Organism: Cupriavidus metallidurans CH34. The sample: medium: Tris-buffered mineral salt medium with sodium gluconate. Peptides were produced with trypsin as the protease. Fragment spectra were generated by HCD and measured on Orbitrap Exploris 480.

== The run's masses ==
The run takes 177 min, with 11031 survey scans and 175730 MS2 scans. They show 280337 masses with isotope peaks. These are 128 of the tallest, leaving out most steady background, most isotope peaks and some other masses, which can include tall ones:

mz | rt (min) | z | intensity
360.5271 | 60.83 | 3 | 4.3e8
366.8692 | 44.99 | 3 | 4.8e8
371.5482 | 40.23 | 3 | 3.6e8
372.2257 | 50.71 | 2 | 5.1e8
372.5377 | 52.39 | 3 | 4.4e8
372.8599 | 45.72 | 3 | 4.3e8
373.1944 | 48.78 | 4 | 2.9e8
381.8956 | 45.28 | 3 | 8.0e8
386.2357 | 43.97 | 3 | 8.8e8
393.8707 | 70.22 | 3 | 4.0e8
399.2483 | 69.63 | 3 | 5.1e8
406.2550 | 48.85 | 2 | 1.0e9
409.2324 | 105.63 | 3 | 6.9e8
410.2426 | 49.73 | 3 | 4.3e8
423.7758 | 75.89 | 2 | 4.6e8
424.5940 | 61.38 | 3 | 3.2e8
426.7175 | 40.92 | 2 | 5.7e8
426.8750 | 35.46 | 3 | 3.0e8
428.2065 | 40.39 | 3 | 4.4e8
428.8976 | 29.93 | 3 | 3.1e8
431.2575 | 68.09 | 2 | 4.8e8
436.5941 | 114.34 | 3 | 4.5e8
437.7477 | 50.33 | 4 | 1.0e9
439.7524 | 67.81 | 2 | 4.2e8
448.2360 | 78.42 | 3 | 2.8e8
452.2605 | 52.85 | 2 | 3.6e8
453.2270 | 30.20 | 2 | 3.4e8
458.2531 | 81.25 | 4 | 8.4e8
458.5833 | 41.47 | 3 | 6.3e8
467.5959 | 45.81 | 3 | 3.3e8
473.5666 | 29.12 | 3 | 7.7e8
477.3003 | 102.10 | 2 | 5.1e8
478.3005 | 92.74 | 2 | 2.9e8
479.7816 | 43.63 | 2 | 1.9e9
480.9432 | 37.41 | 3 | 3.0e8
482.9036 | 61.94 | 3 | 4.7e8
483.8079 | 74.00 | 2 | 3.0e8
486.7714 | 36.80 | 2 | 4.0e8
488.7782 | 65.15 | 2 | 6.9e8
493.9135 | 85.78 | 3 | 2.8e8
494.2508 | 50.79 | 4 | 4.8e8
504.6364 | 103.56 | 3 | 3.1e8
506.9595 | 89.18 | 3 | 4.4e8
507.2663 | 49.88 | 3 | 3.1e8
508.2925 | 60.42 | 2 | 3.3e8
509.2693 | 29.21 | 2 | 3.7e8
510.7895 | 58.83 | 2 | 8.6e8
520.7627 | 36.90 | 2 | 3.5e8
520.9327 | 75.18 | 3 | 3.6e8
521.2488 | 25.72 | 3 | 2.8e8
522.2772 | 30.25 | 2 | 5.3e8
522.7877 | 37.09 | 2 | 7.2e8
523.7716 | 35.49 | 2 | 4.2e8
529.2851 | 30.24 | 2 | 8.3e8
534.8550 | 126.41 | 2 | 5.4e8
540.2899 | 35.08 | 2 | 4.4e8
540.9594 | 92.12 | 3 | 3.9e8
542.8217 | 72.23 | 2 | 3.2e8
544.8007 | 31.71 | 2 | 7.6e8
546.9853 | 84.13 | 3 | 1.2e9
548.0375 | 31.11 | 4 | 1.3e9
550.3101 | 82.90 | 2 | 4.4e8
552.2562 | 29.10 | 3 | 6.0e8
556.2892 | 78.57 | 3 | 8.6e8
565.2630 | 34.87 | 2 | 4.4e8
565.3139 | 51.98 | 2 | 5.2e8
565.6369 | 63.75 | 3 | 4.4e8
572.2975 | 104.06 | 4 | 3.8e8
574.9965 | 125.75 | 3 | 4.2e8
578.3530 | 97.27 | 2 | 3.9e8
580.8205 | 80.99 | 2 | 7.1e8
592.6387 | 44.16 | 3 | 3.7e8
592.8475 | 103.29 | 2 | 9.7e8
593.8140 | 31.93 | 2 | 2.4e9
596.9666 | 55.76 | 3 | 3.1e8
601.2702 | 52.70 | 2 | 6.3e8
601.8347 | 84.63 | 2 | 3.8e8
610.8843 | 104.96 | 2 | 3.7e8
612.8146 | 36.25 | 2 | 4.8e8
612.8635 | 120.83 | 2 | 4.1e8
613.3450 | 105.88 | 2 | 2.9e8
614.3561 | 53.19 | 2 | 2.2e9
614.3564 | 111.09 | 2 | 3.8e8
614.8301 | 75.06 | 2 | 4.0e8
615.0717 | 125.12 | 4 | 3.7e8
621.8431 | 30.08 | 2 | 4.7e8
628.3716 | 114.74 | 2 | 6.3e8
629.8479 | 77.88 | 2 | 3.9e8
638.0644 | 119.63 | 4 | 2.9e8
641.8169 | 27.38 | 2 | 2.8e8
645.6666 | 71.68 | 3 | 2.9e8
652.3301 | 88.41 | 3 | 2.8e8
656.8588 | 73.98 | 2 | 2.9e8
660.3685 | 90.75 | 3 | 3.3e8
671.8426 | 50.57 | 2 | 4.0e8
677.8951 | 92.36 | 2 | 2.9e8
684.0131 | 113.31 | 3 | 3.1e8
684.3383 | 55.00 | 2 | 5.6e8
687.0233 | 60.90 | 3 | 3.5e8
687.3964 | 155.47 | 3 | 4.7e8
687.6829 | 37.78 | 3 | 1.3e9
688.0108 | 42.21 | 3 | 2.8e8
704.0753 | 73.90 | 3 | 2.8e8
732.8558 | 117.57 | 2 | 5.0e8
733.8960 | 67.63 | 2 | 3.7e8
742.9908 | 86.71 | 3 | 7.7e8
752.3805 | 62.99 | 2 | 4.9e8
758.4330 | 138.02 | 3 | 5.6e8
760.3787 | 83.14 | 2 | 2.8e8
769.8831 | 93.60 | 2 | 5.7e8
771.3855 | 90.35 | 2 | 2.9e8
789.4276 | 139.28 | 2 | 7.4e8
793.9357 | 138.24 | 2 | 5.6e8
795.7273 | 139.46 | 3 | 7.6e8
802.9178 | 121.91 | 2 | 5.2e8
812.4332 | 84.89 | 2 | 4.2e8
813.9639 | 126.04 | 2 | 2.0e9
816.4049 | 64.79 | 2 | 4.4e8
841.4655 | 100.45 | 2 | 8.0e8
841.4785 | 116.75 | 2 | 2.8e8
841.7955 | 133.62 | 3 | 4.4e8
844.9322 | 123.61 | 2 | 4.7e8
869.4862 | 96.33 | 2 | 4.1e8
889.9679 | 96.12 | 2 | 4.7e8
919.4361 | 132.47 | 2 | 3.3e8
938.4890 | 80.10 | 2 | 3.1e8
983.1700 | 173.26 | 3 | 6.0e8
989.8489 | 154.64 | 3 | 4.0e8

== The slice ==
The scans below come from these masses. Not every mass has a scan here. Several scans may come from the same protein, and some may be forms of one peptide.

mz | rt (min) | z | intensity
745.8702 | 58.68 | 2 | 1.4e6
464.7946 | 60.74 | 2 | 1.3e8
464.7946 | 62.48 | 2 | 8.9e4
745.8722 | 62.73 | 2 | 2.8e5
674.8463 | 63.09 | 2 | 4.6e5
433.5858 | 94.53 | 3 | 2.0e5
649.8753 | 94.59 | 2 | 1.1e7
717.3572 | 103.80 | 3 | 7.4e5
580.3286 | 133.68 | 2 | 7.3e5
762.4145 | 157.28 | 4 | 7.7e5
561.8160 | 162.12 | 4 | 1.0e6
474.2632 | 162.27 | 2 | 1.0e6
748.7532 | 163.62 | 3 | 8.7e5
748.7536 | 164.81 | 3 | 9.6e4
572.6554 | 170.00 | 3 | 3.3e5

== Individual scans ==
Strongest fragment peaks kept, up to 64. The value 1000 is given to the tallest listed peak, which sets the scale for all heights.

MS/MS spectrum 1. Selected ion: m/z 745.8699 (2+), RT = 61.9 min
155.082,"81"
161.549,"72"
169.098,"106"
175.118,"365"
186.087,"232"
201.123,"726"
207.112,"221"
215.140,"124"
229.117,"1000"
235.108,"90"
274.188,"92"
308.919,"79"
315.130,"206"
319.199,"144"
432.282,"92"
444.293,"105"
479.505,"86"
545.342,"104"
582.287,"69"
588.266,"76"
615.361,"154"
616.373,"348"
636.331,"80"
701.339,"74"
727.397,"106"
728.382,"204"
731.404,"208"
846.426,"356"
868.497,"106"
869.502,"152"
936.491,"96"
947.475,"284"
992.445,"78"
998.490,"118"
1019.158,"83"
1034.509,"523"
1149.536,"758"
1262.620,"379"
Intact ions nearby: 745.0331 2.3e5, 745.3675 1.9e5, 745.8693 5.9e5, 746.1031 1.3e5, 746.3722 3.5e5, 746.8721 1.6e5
Explained peaks: [(175.12, "y1 +R"), (274.19, "y2 +V"), (444.29, "y4 +AV"), (545.34, "y5 +T"), (616.37, "y6 +A"), (731.40, "y7 +D"), (846.43, "y8 +D"), (947.48, "y9 +T"), (1034.51, "y10 +S"), (1149.54, "y11 +D"), (1262.62, "y12 +I"), (229.12, "b2 +VE"), (201.12, "a2")]
Match: VEIDSTDDATAVVR (99%)

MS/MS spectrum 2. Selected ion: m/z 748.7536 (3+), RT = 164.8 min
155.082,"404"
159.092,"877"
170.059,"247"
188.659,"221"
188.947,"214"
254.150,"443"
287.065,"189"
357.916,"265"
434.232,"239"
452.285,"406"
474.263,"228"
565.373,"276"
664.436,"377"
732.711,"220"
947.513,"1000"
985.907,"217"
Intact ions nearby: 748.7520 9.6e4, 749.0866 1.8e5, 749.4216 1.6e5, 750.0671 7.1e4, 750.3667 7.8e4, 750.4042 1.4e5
Explained peaks: [(434.23, "y4"), (947.51, "y9"), (474.26, "y9^2"), (452.29, "b5"), (565.37, "b6 +L"), (664.44, "b7 +V"), (155.08, "internal-PG"), (254.15, "internal-GVP"), (159.09, "imm. W")]
Match: IPAVALVYWQGVPGVFLATDK (90%)

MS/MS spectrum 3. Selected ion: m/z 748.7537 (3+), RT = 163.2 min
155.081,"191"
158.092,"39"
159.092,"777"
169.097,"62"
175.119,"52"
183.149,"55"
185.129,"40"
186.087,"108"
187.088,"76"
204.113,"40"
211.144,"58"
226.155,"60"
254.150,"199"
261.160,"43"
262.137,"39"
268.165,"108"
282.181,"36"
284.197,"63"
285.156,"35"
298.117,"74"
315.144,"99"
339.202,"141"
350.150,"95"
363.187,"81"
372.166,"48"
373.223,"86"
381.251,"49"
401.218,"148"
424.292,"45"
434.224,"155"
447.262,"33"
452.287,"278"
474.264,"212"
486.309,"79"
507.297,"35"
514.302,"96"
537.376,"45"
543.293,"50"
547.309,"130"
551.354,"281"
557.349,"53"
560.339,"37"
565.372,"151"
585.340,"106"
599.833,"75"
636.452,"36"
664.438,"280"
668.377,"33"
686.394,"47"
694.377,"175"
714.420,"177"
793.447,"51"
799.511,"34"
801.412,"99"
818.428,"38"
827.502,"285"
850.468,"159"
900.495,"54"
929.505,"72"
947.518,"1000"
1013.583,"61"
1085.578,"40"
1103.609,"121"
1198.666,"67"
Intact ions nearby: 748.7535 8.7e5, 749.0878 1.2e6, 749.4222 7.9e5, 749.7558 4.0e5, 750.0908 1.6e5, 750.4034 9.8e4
The same precursor as scan 2, but 2 min earlier. Recurring here: that scan's b5, b6, b7, y4, y9 and y9^2.
Explained peaks: [(262.14, "y2 +DK"), (363.19, "y3 +T"), (434.22, "y4 +A"), (547.31, "y5 +L"), (694.38, "y6 +F"), (793.45, "y7 +V"), (850.47, "y8 +G"), (947.52, "y9 +P"), (474.26, "y9^2"), (1103.61, "y11 +GV"), (211.14, "b2 +IP"), (282.18, "b3 +A"), (381.25, "b4 +V"), (452.29, "b5 +A"), (565.37, "b6 +L"), (664.44, "b7 +V"), (827.50, "b8 +Y"), (1013.58, "b9 +W"), (1198.67, "b11 +QG"), (929.51, "y9-H2O"), (183.15, "a2"), (424.29, "a5"), (537.38, "a6"), (799.51, "a8"), (155.08, "internal-PG"), (158.09, "internal-QG-CO"), (169.10, "internal-PA"), (185.13, "internal-AL"), (186.09, "internal-QG"), (254.15, "internal-GVP"), (261.16, "internal-FL"), (268.17, "internal-PAV"), (284.20, "internal-VAL"), (285.16, "internal-QGV"), (315.14, "internal-WQ"), (339.20, "internal-PAVA"), (350.15, "internal-YW"), (372.17, "internal-WQG"), (401.22, "internal-PGVF"), (447.26, "internal-ALVY"), (514.30, "internal-PGVFL"), (551.35, "internal-PAVALV"), (585.34, "internal-PGVFLA"), (159.09, "imm. W")]
Match: IPAVALVYWQGVPGVFLATDK (99%)

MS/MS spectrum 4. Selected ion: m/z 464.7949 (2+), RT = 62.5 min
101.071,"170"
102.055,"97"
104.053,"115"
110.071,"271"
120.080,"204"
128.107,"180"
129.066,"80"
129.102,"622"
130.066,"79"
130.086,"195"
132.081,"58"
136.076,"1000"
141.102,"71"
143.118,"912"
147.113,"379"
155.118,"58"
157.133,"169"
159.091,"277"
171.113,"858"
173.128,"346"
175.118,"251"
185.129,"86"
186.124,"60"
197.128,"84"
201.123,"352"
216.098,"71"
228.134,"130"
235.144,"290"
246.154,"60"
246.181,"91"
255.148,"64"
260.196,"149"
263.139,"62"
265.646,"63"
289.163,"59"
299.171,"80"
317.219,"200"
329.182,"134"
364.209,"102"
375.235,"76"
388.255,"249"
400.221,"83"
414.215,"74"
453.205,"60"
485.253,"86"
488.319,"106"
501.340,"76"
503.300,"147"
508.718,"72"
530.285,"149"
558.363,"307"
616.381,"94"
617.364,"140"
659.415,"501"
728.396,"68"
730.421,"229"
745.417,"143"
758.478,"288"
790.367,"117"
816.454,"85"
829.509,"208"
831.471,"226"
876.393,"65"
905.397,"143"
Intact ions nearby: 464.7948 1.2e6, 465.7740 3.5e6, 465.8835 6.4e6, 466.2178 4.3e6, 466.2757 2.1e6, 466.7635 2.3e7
Explained peaks: [(147.11, "y1 +K"), (260.20, "y2 +L"), (388.26, "y4 +GA"), (501.34, "y5 +I"), (558.36, "y6 +G"), (659.42, "y7 +T"), (758.48, "y8 +V"), (829.51, "y9 +A"), (171.11, "b2 +VA"), (129.10, "y1-H2O"), (130.09, "y1-NH3"), (143.12, "a2"), (228.13, "internal-GIG"), (299.17, "internal-GIGA"), (329.18, "internal-AVTG")]
Match: VAVTGIGALK (99%)
Likely co-fragmented peptide: VTNLWAVK, 2+, precursor 465.77. Ions: b2 201.12, y2 246.18, y3 317.22, y4 503.30, y5 616.38, y6 730.42, y7 831.47

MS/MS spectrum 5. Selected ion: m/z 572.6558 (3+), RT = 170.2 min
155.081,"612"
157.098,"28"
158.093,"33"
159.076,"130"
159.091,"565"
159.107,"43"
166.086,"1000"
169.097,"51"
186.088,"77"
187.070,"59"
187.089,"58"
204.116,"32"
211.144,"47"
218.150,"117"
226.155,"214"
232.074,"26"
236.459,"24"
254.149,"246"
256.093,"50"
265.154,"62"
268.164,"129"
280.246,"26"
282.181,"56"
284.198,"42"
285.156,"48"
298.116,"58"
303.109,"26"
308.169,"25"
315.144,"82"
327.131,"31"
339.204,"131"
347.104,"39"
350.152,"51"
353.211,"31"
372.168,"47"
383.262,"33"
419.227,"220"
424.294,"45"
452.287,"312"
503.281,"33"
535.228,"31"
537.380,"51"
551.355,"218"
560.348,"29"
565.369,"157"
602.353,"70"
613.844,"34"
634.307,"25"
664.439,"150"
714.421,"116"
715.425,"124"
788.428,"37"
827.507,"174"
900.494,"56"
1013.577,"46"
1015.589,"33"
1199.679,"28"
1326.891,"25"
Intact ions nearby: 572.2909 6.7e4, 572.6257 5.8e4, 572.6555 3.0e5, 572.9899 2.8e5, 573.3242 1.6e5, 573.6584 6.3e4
Against scan 2, this peptide measures about 528.29 Da lighter. Shared peaks include that scan's b5, b6 and b7. Moved by the same mass: that scan's y9 to 419.23 (y4 here).
Explained peaks: [(166.09, "y1 +F"), (265.15, "y2 +V"), (419.23, "y4 +PG"), (211.14, "b2 +IP"), (282.18, "b3 +A"), (452.29, "b5 +VA"), (565.37, "b6 +L"), (664.44, "b7 +V"), (827.51, "b8 +Y"), (1013.58, "b9 +W"), (424.29, "a5"), (155.08, "internal-PG"), (157.10, "internal-GV"), (158.09, "internal-QG-CO"), (169.10, "internal-PA"), (186.09, "internal-QG"), (254.15, "internal-GVP"), (268.16, "internal-PAV"), (284.20, "internal-VAL"), (285.16, "internal-QGV"), (315.14, "internal-WQ"), (339.20, "internal-PAVA"), (350.15, "internal-YW"), (372.17, "internal-WQG"), (383.26, "internal-VALV"), (535.23, "internal-YWQG"), (551.36, "internal-PAVALV"), (159.09, "imm. W")]
Match: IPAVALVYWQGVPGVF (99%)

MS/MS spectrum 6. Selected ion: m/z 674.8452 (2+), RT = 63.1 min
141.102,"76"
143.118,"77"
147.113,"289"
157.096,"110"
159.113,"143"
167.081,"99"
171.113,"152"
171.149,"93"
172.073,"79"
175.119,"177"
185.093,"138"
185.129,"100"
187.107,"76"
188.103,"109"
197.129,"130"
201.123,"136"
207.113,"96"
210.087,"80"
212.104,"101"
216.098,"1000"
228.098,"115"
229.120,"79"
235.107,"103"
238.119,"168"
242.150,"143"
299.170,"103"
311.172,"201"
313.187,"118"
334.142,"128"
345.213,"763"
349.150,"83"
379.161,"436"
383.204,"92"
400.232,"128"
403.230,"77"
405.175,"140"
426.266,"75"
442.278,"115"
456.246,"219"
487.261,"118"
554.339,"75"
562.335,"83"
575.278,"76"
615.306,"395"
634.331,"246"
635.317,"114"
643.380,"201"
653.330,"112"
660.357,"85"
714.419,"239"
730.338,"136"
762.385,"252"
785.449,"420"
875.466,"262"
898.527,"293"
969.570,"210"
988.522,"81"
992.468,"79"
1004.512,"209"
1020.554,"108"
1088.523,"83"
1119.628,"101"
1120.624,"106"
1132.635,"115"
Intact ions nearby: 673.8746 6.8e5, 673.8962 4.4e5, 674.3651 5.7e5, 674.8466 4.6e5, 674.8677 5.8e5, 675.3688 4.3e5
Explained peaks: [(175.12, "y1 +R"), (400.23, "y3 +PQ"), (487.26, "y4 +S"), (634.33, "y5 +F"), (762.39, "y6 +Q"), (875.47, "y7 +I"), (1004.51, "y8 +E"), (383.20, "y3-NH3"), (228.10, "b3-H2O")]
Match: GTSVEIQFSPQR (90%)
Likely co-fragmented peptide: PVNPSASLAPSATVDPDGQAK, 3+, precursor 674.68. Ions: y1 147.11, b2 197.13, b3 311.17, y4 403.23, y6 615.31, y7 730.34, y11 1088.52

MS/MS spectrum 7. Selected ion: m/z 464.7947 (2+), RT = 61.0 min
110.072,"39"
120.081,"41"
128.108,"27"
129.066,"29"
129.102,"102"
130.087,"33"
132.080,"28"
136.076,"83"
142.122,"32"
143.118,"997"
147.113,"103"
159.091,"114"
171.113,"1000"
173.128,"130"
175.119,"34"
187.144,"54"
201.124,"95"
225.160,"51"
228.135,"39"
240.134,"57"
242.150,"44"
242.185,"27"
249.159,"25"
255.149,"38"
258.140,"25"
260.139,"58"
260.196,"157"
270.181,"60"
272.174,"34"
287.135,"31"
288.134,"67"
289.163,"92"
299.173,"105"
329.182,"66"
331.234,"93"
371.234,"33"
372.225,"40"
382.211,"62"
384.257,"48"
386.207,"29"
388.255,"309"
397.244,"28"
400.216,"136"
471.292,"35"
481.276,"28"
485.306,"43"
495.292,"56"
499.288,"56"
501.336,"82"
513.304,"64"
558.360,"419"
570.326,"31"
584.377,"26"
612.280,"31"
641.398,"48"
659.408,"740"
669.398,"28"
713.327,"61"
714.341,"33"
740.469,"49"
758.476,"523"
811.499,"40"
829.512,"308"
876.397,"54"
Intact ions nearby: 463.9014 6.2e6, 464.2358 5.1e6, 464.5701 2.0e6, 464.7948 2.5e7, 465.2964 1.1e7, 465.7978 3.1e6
Same precursor as scan 4, but 2 min earlier. Recurring here: scan 4's y1, y2, y4, y5, y6, y7, y8 and y9.
Explained peaks: [(147.11, "y1 +K"), (260.20, "y2 +L"), (331.23, "y3 +A"), (388.26, "y4 +G"), (501.34, "y5 +I"), (558.36, "y6 +G"), (659.41, "y7 +T"), (758.48, "y8 +V"), (829.51, "y9 +A"), (171.11, "b2 +VA"), (270.18, "b3 +V"), (669.40, "b8"), (129.10, "y1-H2O"), (130.09, "y1-NH3"), (641.40, "y7-H2O"), (740.47, "y8-H2O"), (811.50, "y9-H2O"), (143.12, "a2"), (242.19, "a3"), (129.07, "internal-GA"), (173.13, "internal-VT-CO"), (201.12, "internal-VT"), (228.14, "internal-GIG"), (242.15, "internal-IGA"), (299.17, "internal-GIGA"), (329.18, "internal-AVTG")]
Match: VAVTGIGALK (99%)

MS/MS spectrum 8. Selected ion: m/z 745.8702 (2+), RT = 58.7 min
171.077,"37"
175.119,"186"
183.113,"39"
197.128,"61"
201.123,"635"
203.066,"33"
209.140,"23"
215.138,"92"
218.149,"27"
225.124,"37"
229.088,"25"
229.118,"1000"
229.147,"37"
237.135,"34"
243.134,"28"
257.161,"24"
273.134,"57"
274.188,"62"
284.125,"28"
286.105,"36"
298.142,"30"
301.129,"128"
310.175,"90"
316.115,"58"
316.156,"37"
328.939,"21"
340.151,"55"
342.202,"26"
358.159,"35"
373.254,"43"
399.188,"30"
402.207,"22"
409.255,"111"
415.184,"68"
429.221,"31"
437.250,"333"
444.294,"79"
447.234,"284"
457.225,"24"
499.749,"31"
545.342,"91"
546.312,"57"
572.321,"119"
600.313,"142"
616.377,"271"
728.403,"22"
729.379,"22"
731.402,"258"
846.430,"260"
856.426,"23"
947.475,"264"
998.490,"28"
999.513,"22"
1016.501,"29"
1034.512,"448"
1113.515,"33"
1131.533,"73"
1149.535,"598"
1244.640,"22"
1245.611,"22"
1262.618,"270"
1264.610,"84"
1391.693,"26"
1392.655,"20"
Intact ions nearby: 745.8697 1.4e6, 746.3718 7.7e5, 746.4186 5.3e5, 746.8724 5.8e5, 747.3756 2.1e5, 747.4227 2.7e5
Same precursor as scan 1, but 3 min earlier. Shared peaks include that scan's y5, y6, y7, y8, y9, y10, y11 and y12.
Explained peaks: [(175.12, "y1 +R"), (274.19, "y2 +V"), (373.25, "y3 +V"), (444.29, "y4 +A"), (545.34, "y5 +T"), (616.38, "y6 +A"), (731.40, "y7 +D"), (846.43, "y8 +D"), (947.48, "y9 +T"), (1034.51, "y10 +S"), (1149.54, "y11 +D"), (1262.62, "y12 +I"), (229.12, "b2 +VE"), (342.20, "b3 +I"), (457.23, "b4 +D"), (257.16, "y2-NH3"), (1016.50, "y10-H2O"), (1131.53, "y11-H2O"), (201.12, "a2"), (203.07, "internal-DS"), (215.14, "internal-EI-CO"), (225.12, "internal-EI-H2O"), (243.13, "internal-EI"), (340.15, "internal-EID-H2O"), (358.16, "internal-EID")]
Match: VEIDSTDDATAVVR (99%)

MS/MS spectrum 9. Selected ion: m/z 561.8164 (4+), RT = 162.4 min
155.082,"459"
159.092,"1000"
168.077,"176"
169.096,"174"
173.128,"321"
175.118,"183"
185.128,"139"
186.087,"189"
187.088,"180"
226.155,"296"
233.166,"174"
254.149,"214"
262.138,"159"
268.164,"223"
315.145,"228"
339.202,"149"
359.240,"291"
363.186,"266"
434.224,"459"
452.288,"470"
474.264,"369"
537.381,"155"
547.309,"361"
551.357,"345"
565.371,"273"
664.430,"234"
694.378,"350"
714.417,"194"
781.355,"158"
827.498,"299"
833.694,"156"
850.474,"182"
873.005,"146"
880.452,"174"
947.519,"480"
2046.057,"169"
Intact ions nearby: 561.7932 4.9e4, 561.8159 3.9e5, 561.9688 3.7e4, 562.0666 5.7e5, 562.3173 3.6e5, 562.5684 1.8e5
Same neutral mass as scan 2, at another charge, but 2 min earlier. Recurring here: that scan's b5, b6, b7, y4, y9 and y9^2.
Explained peaks: [(262.14, "y2 +DK"), (363.19, "y3 +T"), (434.22, "y4 +A"), (547.31, "y5 +L"), (694.38, "y6 +F"), (850.47, "y8 +GV"), (947.52, "y9 +P"), (474.26, "y9^2"), (452.29, "b5"), (565.37, "b6 +L"), (664.43, "b7 +V"), (827.50, "b8 +Y"), (155.08, "internal-PG"), (169.10, "internal-PA"), (185.13, "internal-AL"), (186.09, "internal-QG"), (254.15, "internal-GVP"), (268.16, "internal-PAV"), (315.15, "internal-WQ"), (339.20, "internal-PAVA"), (551.36, "internal-PAVALV"), (159.09, "imm. W")]
Match: IPAVALVYWQGVPGVFLATDK (98%)

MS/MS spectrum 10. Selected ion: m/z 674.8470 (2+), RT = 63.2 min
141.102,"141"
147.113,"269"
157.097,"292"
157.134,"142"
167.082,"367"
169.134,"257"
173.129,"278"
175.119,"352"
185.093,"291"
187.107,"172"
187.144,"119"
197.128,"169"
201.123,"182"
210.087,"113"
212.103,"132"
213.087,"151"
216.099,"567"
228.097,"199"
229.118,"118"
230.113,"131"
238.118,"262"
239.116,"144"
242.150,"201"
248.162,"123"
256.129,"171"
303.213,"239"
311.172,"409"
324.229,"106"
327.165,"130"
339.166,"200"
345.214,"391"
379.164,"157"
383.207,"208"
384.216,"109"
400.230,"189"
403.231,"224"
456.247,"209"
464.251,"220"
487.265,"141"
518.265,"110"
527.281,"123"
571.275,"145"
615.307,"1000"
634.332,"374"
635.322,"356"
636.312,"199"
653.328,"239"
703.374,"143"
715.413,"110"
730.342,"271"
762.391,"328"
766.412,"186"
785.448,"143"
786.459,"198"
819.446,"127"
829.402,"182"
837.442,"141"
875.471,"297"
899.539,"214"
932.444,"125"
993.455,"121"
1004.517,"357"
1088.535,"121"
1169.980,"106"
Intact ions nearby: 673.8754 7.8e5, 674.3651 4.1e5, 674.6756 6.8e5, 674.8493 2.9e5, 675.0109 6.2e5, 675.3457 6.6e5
Same precursor as scan 6 and at about the same time. Recurring here: that scan's y1, y3, y4, y5, y6, y7 and y8.
Explained peaks: [(175.12, "y1 +R"), (400.23, "y3 +PQ"), (487.27, "y4 +S"), (634.33, "y5 +F"), (762.39, "y6 +Q"), (875.47, "y7 +I"), (1004.52, "y8 +E"), (383.21, "y3-NH3"), (228.10, "b3-H2O"), (327.17, "b4-H2O"), (932.44, "b9-NH3")]
Match: GTSVEIQFSPQR (99%)
Likely co-fragmented peptide: PVNPSASLAPSATVDPDGQAK, 3+, precursor 674.68. Ions: y1 147.11, b2 197.13, b3 311.17, y4 403.23, y6 615.31, b7 653.33, y7 730.34, b8 766.41, y8 829.40

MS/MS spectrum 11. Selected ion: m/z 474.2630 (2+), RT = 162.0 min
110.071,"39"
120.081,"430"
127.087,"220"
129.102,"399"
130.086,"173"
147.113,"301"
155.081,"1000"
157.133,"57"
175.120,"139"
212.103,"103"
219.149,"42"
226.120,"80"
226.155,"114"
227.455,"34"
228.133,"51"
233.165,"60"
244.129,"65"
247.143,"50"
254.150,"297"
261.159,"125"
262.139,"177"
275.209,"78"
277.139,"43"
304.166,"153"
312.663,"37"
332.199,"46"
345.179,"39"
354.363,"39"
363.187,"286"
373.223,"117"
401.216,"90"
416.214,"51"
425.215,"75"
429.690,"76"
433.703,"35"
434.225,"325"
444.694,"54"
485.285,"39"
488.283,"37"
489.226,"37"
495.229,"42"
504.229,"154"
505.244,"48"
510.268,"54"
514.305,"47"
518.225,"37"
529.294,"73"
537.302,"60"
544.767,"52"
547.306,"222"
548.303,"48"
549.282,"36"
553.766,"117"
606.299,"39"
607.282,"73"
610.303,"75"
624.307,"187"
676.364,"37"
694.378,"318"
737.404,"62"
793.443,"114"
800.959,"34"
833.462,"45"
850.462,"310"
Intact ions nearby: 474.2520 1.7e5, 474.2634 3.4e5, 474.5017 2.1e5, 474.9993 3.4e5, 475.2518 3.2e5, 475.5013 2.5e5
Relative to scan 9, this peptide measures about 1296.73 Da lighter. Recurring here: that scan's y2, y3, y4, y5, y6 and y8.
Explained peaks: [(147.11, "y1 +K"), (262.14, "y2 +D"), (363.19, "y3 +T"), (434.23, "y4 +A"), (547.31, "y5 +L"), (694.38, "y6 +F"), (793.44, "y7 +V"), (850.46, "y8 +G"), (155.08, "b2 +PG"), (254.15, "b3 +V"), (401.22, "b4 +F"), (514.31, "b5 +L"), (129.10, "y1-H2O"), (130.09, "y1-NH3"), (244.13, "y2-H2O"), (345.18, "y3-H2O"), (416.21, "y4-H2O"), (529.29, "y5-H2O"), (676.36, "y6-H2O"), (127.09, "a2"), (226.16, "a3"), (373.22, "a4"), (219.15, "internal-VF-CO"), (233.17, "internal-FL-CO"), (247.14, "internal-VF"), (261.16, "internal-FL"), (304.17, "internal-GVF"), (332.20, "internal-FLA"), (120.08, "imm. F")]
Match: PGVFLATDK (99%)

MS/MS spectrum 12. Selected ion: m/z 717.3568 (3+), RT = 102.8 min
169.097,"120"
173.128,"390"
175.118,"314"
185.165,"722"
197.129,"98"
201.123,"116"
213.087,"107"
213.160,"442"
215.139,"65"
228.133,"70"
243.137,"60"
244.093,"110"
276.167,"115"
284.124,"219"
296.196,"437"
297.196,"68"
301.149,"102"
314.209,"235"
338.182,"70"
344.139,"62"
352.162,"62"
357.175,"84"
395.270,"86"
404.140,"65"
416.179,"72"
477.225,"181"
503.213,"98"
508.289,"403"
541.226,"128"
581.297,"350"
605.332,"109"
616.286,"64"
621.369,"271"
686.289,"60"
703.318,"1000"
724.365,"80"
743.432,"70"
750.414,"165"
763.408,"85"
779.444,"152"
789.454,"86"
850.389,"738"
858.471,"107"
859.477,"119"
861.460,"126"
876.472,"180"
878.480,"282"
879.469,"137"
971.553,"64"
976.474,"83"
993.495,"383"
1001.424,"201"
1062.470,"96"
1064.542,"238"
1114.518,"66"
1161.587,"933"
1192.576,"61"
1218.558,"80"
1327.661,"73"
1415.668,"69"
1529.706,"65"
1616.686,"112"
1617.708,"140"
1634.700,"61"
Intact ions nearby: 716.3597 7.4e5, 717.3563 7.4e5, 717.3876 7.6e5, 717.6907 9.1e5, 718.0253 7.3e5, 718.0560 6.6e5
Explained peaks: none made
Match: not identified
Seems to contain ions of: YKAEIIASIPADQEIGLYR, 3+, precursor 717.39. Ions: y1 175.12, y2 338.18, y4 508.29, b5 605.33, y5 621.37, y6 750.41, b7 789.45, y8 993.50, y9 1064.54, y10 1161.59

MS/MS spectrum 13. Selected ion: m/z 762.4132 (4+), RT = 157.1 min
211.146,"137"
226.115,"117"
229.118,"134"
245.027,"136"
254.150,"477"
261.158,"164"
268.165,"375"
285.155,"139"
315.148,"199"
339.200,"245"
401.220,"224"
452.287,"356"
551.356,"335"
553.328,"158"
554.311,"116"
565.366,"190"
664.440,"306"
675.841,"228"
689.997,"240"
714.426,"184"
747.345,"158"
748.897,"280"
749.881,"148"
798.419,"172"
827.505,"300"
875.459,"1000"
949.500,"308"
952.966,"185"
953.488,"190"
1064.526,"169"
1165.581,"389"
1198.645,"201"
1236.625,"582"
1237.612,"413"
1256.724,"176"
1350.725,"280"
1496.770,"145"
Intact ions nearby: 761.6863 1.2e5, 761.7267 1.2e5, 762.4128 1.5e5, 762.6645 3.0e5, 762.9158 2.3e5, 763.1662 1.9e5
Explained peaks: [(949.50, "y7"), (1064.53, "y8 +D"), (1165.58, "y9 +T"), (1236.63, "y10 +A"), (1496.77, "y12 +FL"), (748.90, "y12^2"), (798.42, "y13^2 +V"), (875.46, "y15^2 +PG"), (953.49, "y17^2 +GV"), (211.15, "b2 +IP"), (452.29, "b5 +AVA"), (565.37, "b6 +L"), (664.44, "b7 +V"), (827.51, "b8 +Y"), (1198.65, "b11 +WQG"), (747.35, "y6-NH3"), (254.15, "internal-GVP"), (261.16, "internal-FL"), (268.17, "internal-PAV"), (285.16, "internal-QGV"), (315.15, "internal-WQ"), (401.22, "internal-PGVF"), (551.36, "internal-PAVALV")]
Match: IPAVALVYWQGVPGVFLATDK(cam)GFTFHR (50%) / IPAVALVYWQGVPGVFLATDKGFTFH(cam)R (20%) / anything else (30%)

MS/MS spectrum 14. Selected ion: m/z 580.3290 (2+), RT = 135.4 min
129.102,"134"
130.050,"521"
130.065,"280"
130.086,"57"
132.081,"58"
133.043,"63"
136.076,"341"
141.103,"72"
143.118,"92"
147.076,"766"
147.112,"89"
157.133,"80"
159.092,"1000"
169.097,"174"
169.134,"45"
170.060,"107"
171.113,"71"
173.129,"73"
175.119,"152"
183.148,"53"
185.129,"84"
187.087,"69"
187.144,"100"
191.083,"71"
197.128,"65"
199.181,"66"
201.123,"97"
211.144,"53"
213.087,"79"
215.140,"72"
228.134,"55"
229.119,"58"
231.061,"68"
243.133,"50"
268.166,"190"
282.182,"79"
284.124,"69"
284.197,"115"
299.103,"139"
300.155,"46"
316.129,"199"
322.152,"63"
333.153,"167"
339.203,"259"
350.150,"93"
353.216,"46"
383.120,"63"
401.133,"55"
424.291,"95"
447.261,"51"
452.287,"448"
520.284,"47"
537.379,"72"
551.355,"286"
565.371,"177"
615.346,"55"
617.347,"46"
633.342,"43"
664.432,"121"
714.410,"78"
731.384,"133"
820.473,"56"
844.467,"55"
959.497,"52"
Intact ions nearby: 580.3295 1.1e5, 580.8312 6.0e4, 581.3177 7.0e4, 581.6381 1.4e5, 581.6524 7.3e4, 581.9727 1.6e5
Compared with scan 5, the neutral mass is about 556.30 Da lighter. Recurring here: scan 5's b2, b3, b5 and b6.
Explained peaks: [(147.08, "y1 +Q"), (333.15, "y2 +W"), (211.14, "b2 +IP"), (282.18, "b3 +A"), (452.29, "b5 +VA"), (565.37, "b6 +L"), (130.05, "y1-NH3"), (316.13, "y2-NH3"), (183.15, "a2"), (424.29, "a5"), (537.38, "a6"), (141.10, "internal-PA-CO"), (143.12, "internal-AV-CO"), (157.13, "internal-AL-CO"), (169.10, "internal-PA"), (171.11, "internal-AV"), (185.13, "internal-AL"), (268.17, "internal-PAV"), (284.20, "internal-VAL"), (339.20, "internal-PAVA"), (350.15, "internal-YW"), (447.26, "internal-ALVY"), (551.36, "internal-PAVALV"), (136.08, "imm. Y"), (159.09, "imm. W")]
Match: IPAVALVYWQ (99%)

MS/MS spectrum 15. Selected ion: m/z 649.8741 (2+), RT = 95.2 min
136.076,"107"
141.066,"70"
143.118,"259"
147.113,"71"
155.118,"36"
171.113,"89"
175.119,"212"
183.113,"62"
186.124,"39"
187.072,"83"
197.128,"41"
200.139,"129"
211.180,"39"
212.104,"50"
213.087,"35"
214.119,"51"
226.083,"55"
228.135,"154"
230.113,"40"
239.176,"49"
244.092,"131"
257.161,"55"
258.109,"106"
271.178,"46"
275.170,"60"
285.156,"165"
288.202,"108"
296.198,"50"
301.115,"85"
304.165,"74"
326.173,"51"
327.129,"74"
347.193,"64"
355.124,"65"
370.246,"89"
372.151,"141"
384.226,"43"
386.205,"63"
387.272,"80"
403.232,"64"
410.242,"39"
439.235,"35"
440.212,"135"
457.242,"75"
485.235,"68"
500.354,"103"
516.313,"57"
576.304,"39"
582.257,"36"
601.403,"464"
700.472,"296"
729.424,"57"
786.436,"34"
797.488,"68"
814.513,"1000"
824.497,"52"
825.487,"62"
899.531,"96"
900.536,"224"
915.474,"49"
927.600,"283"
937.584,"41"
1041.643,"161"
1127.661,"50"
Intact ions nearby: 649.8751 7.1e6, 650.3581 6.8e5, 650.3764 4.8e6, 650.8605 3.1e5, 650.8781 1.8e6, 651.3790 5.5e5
Explained peaks: [(175.12, "y1 +R"), (288.20, "y2 +L"), (387.27, "y3 +V"), (500.35, "y4 +L"), (601.40, "y5 +T"), (700.47, "y6 +V"), (814.51, "y7 +N"), (927.60, "y8 +I"), (1041.64, "y9 +N"), (258.11, "b3 +AGE"), (372.15, "b4 +N"), (485.24, "b5 +I"), (271.18, "y2-NH3"), (370.25, "y3-NH3"), (797.49, "y7-NH3"), (355.12, "b4-NH3"), (582.26, "b6-NH3"), (230.11, "a3"), (457.24, "a5"), (186.12, "internal-NV-CO"), (187.07, "internal-GE"), (200.14, "internal-NI-CO"), (214.12, "internal-NV"), (226.08, "internal-EN-H2O"), (228.14, "internal-NI"), (244.09, "internal-EN"), (301.12, "internal-GEN")]
Match: AGENINVTLVLR (99%)

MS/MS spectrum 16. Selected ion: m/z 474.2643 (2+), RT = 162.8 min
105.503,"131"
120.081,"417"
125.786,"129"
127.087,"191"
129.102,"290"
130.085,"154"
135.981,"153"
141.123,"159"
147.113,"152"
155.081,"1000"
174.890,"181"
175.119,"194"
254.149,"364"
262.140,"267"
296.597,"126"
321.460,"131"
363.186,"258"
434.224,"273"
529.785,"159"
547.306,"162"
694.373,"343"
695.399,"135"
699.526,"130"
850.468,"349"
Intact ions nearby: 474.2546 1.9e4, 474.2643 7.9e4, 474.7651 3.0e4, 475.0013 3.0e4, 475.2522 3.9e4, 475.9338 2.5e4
The same precursor as scan 11. Recurring here: scan 11's b3, y1, y2, y3, y4, y5, y6 and y8.
Explained peaks: [(147.11, "y1 +K"), (262.14, "y2 +D"), (363.19, "y3 +T"), (434.22, "y4 +A"), (547.31, "y5 +L"), (694.37, "y6 +F"), (850.47, "y8 +GV"), (155.08, "b2 +PG"), (254.15, "b3 +V"), (129.10, "y1-H2O"), (130.09, "y1-NH3"), (127.09, "a2"), (120.08, "imm. F")]
Match: PGVFLATDK (99%)

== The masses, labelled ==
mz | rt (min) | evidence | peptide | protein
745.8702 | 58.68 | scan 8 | VEIDSTDDATAVVR | nimB
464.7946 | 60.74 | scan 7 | VAVTGIGALK | nimB
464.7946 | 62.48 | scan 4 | VAVTGIGALK | nimB
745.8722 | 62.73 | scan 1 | VEIDSTDDATAVVR | nimB
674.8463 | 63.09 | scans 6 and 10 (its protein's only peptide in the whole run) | GTSVEIQFSPQR | Rubredoxin (Q1LGZ4) (rests on one peptide)
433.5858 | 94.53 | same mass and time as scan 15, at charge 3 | AGENINVTLVLR | nimB
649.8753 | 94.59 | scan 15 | AGENINVTLVLR | nimB
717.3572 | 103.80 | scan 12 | unassigned | -
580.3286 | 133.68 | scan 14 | IPAVALVYWQ | nimB
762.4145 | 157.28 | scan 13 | IPAVALVYWQGVPGVFLATDK(cam)GFTFHR (only a guess) | nimB, if the peptide is right
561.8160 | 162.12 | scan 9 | IPAVALVYWQGVPGVFLATDK | nimB
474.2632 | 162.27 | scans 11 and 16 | PGVFLATDK | nimB
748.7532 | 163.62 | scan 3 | IPAVALVYWQGVPGVFLATDK | nimB
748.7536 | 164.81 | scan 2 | IPAVALVYWQGVPGVFLATDK | nimB
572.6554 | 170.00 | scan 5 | IPAVALVYWQGVPGVF | nimB

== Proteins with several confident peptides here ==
- Scans 1, 2, 3, 4, 5, 7, 8, 9, 11, 14, 15 and 16: 7 peptides of Heavy metal cation tricomponent efflux membrane fusion protein NimB (CzcB-like) (nimB, Q1LBD5). These scans cover residues 276-287, 301-321, 328-341 and 350-359 of its 366 residues. Scan 13 may belong here too.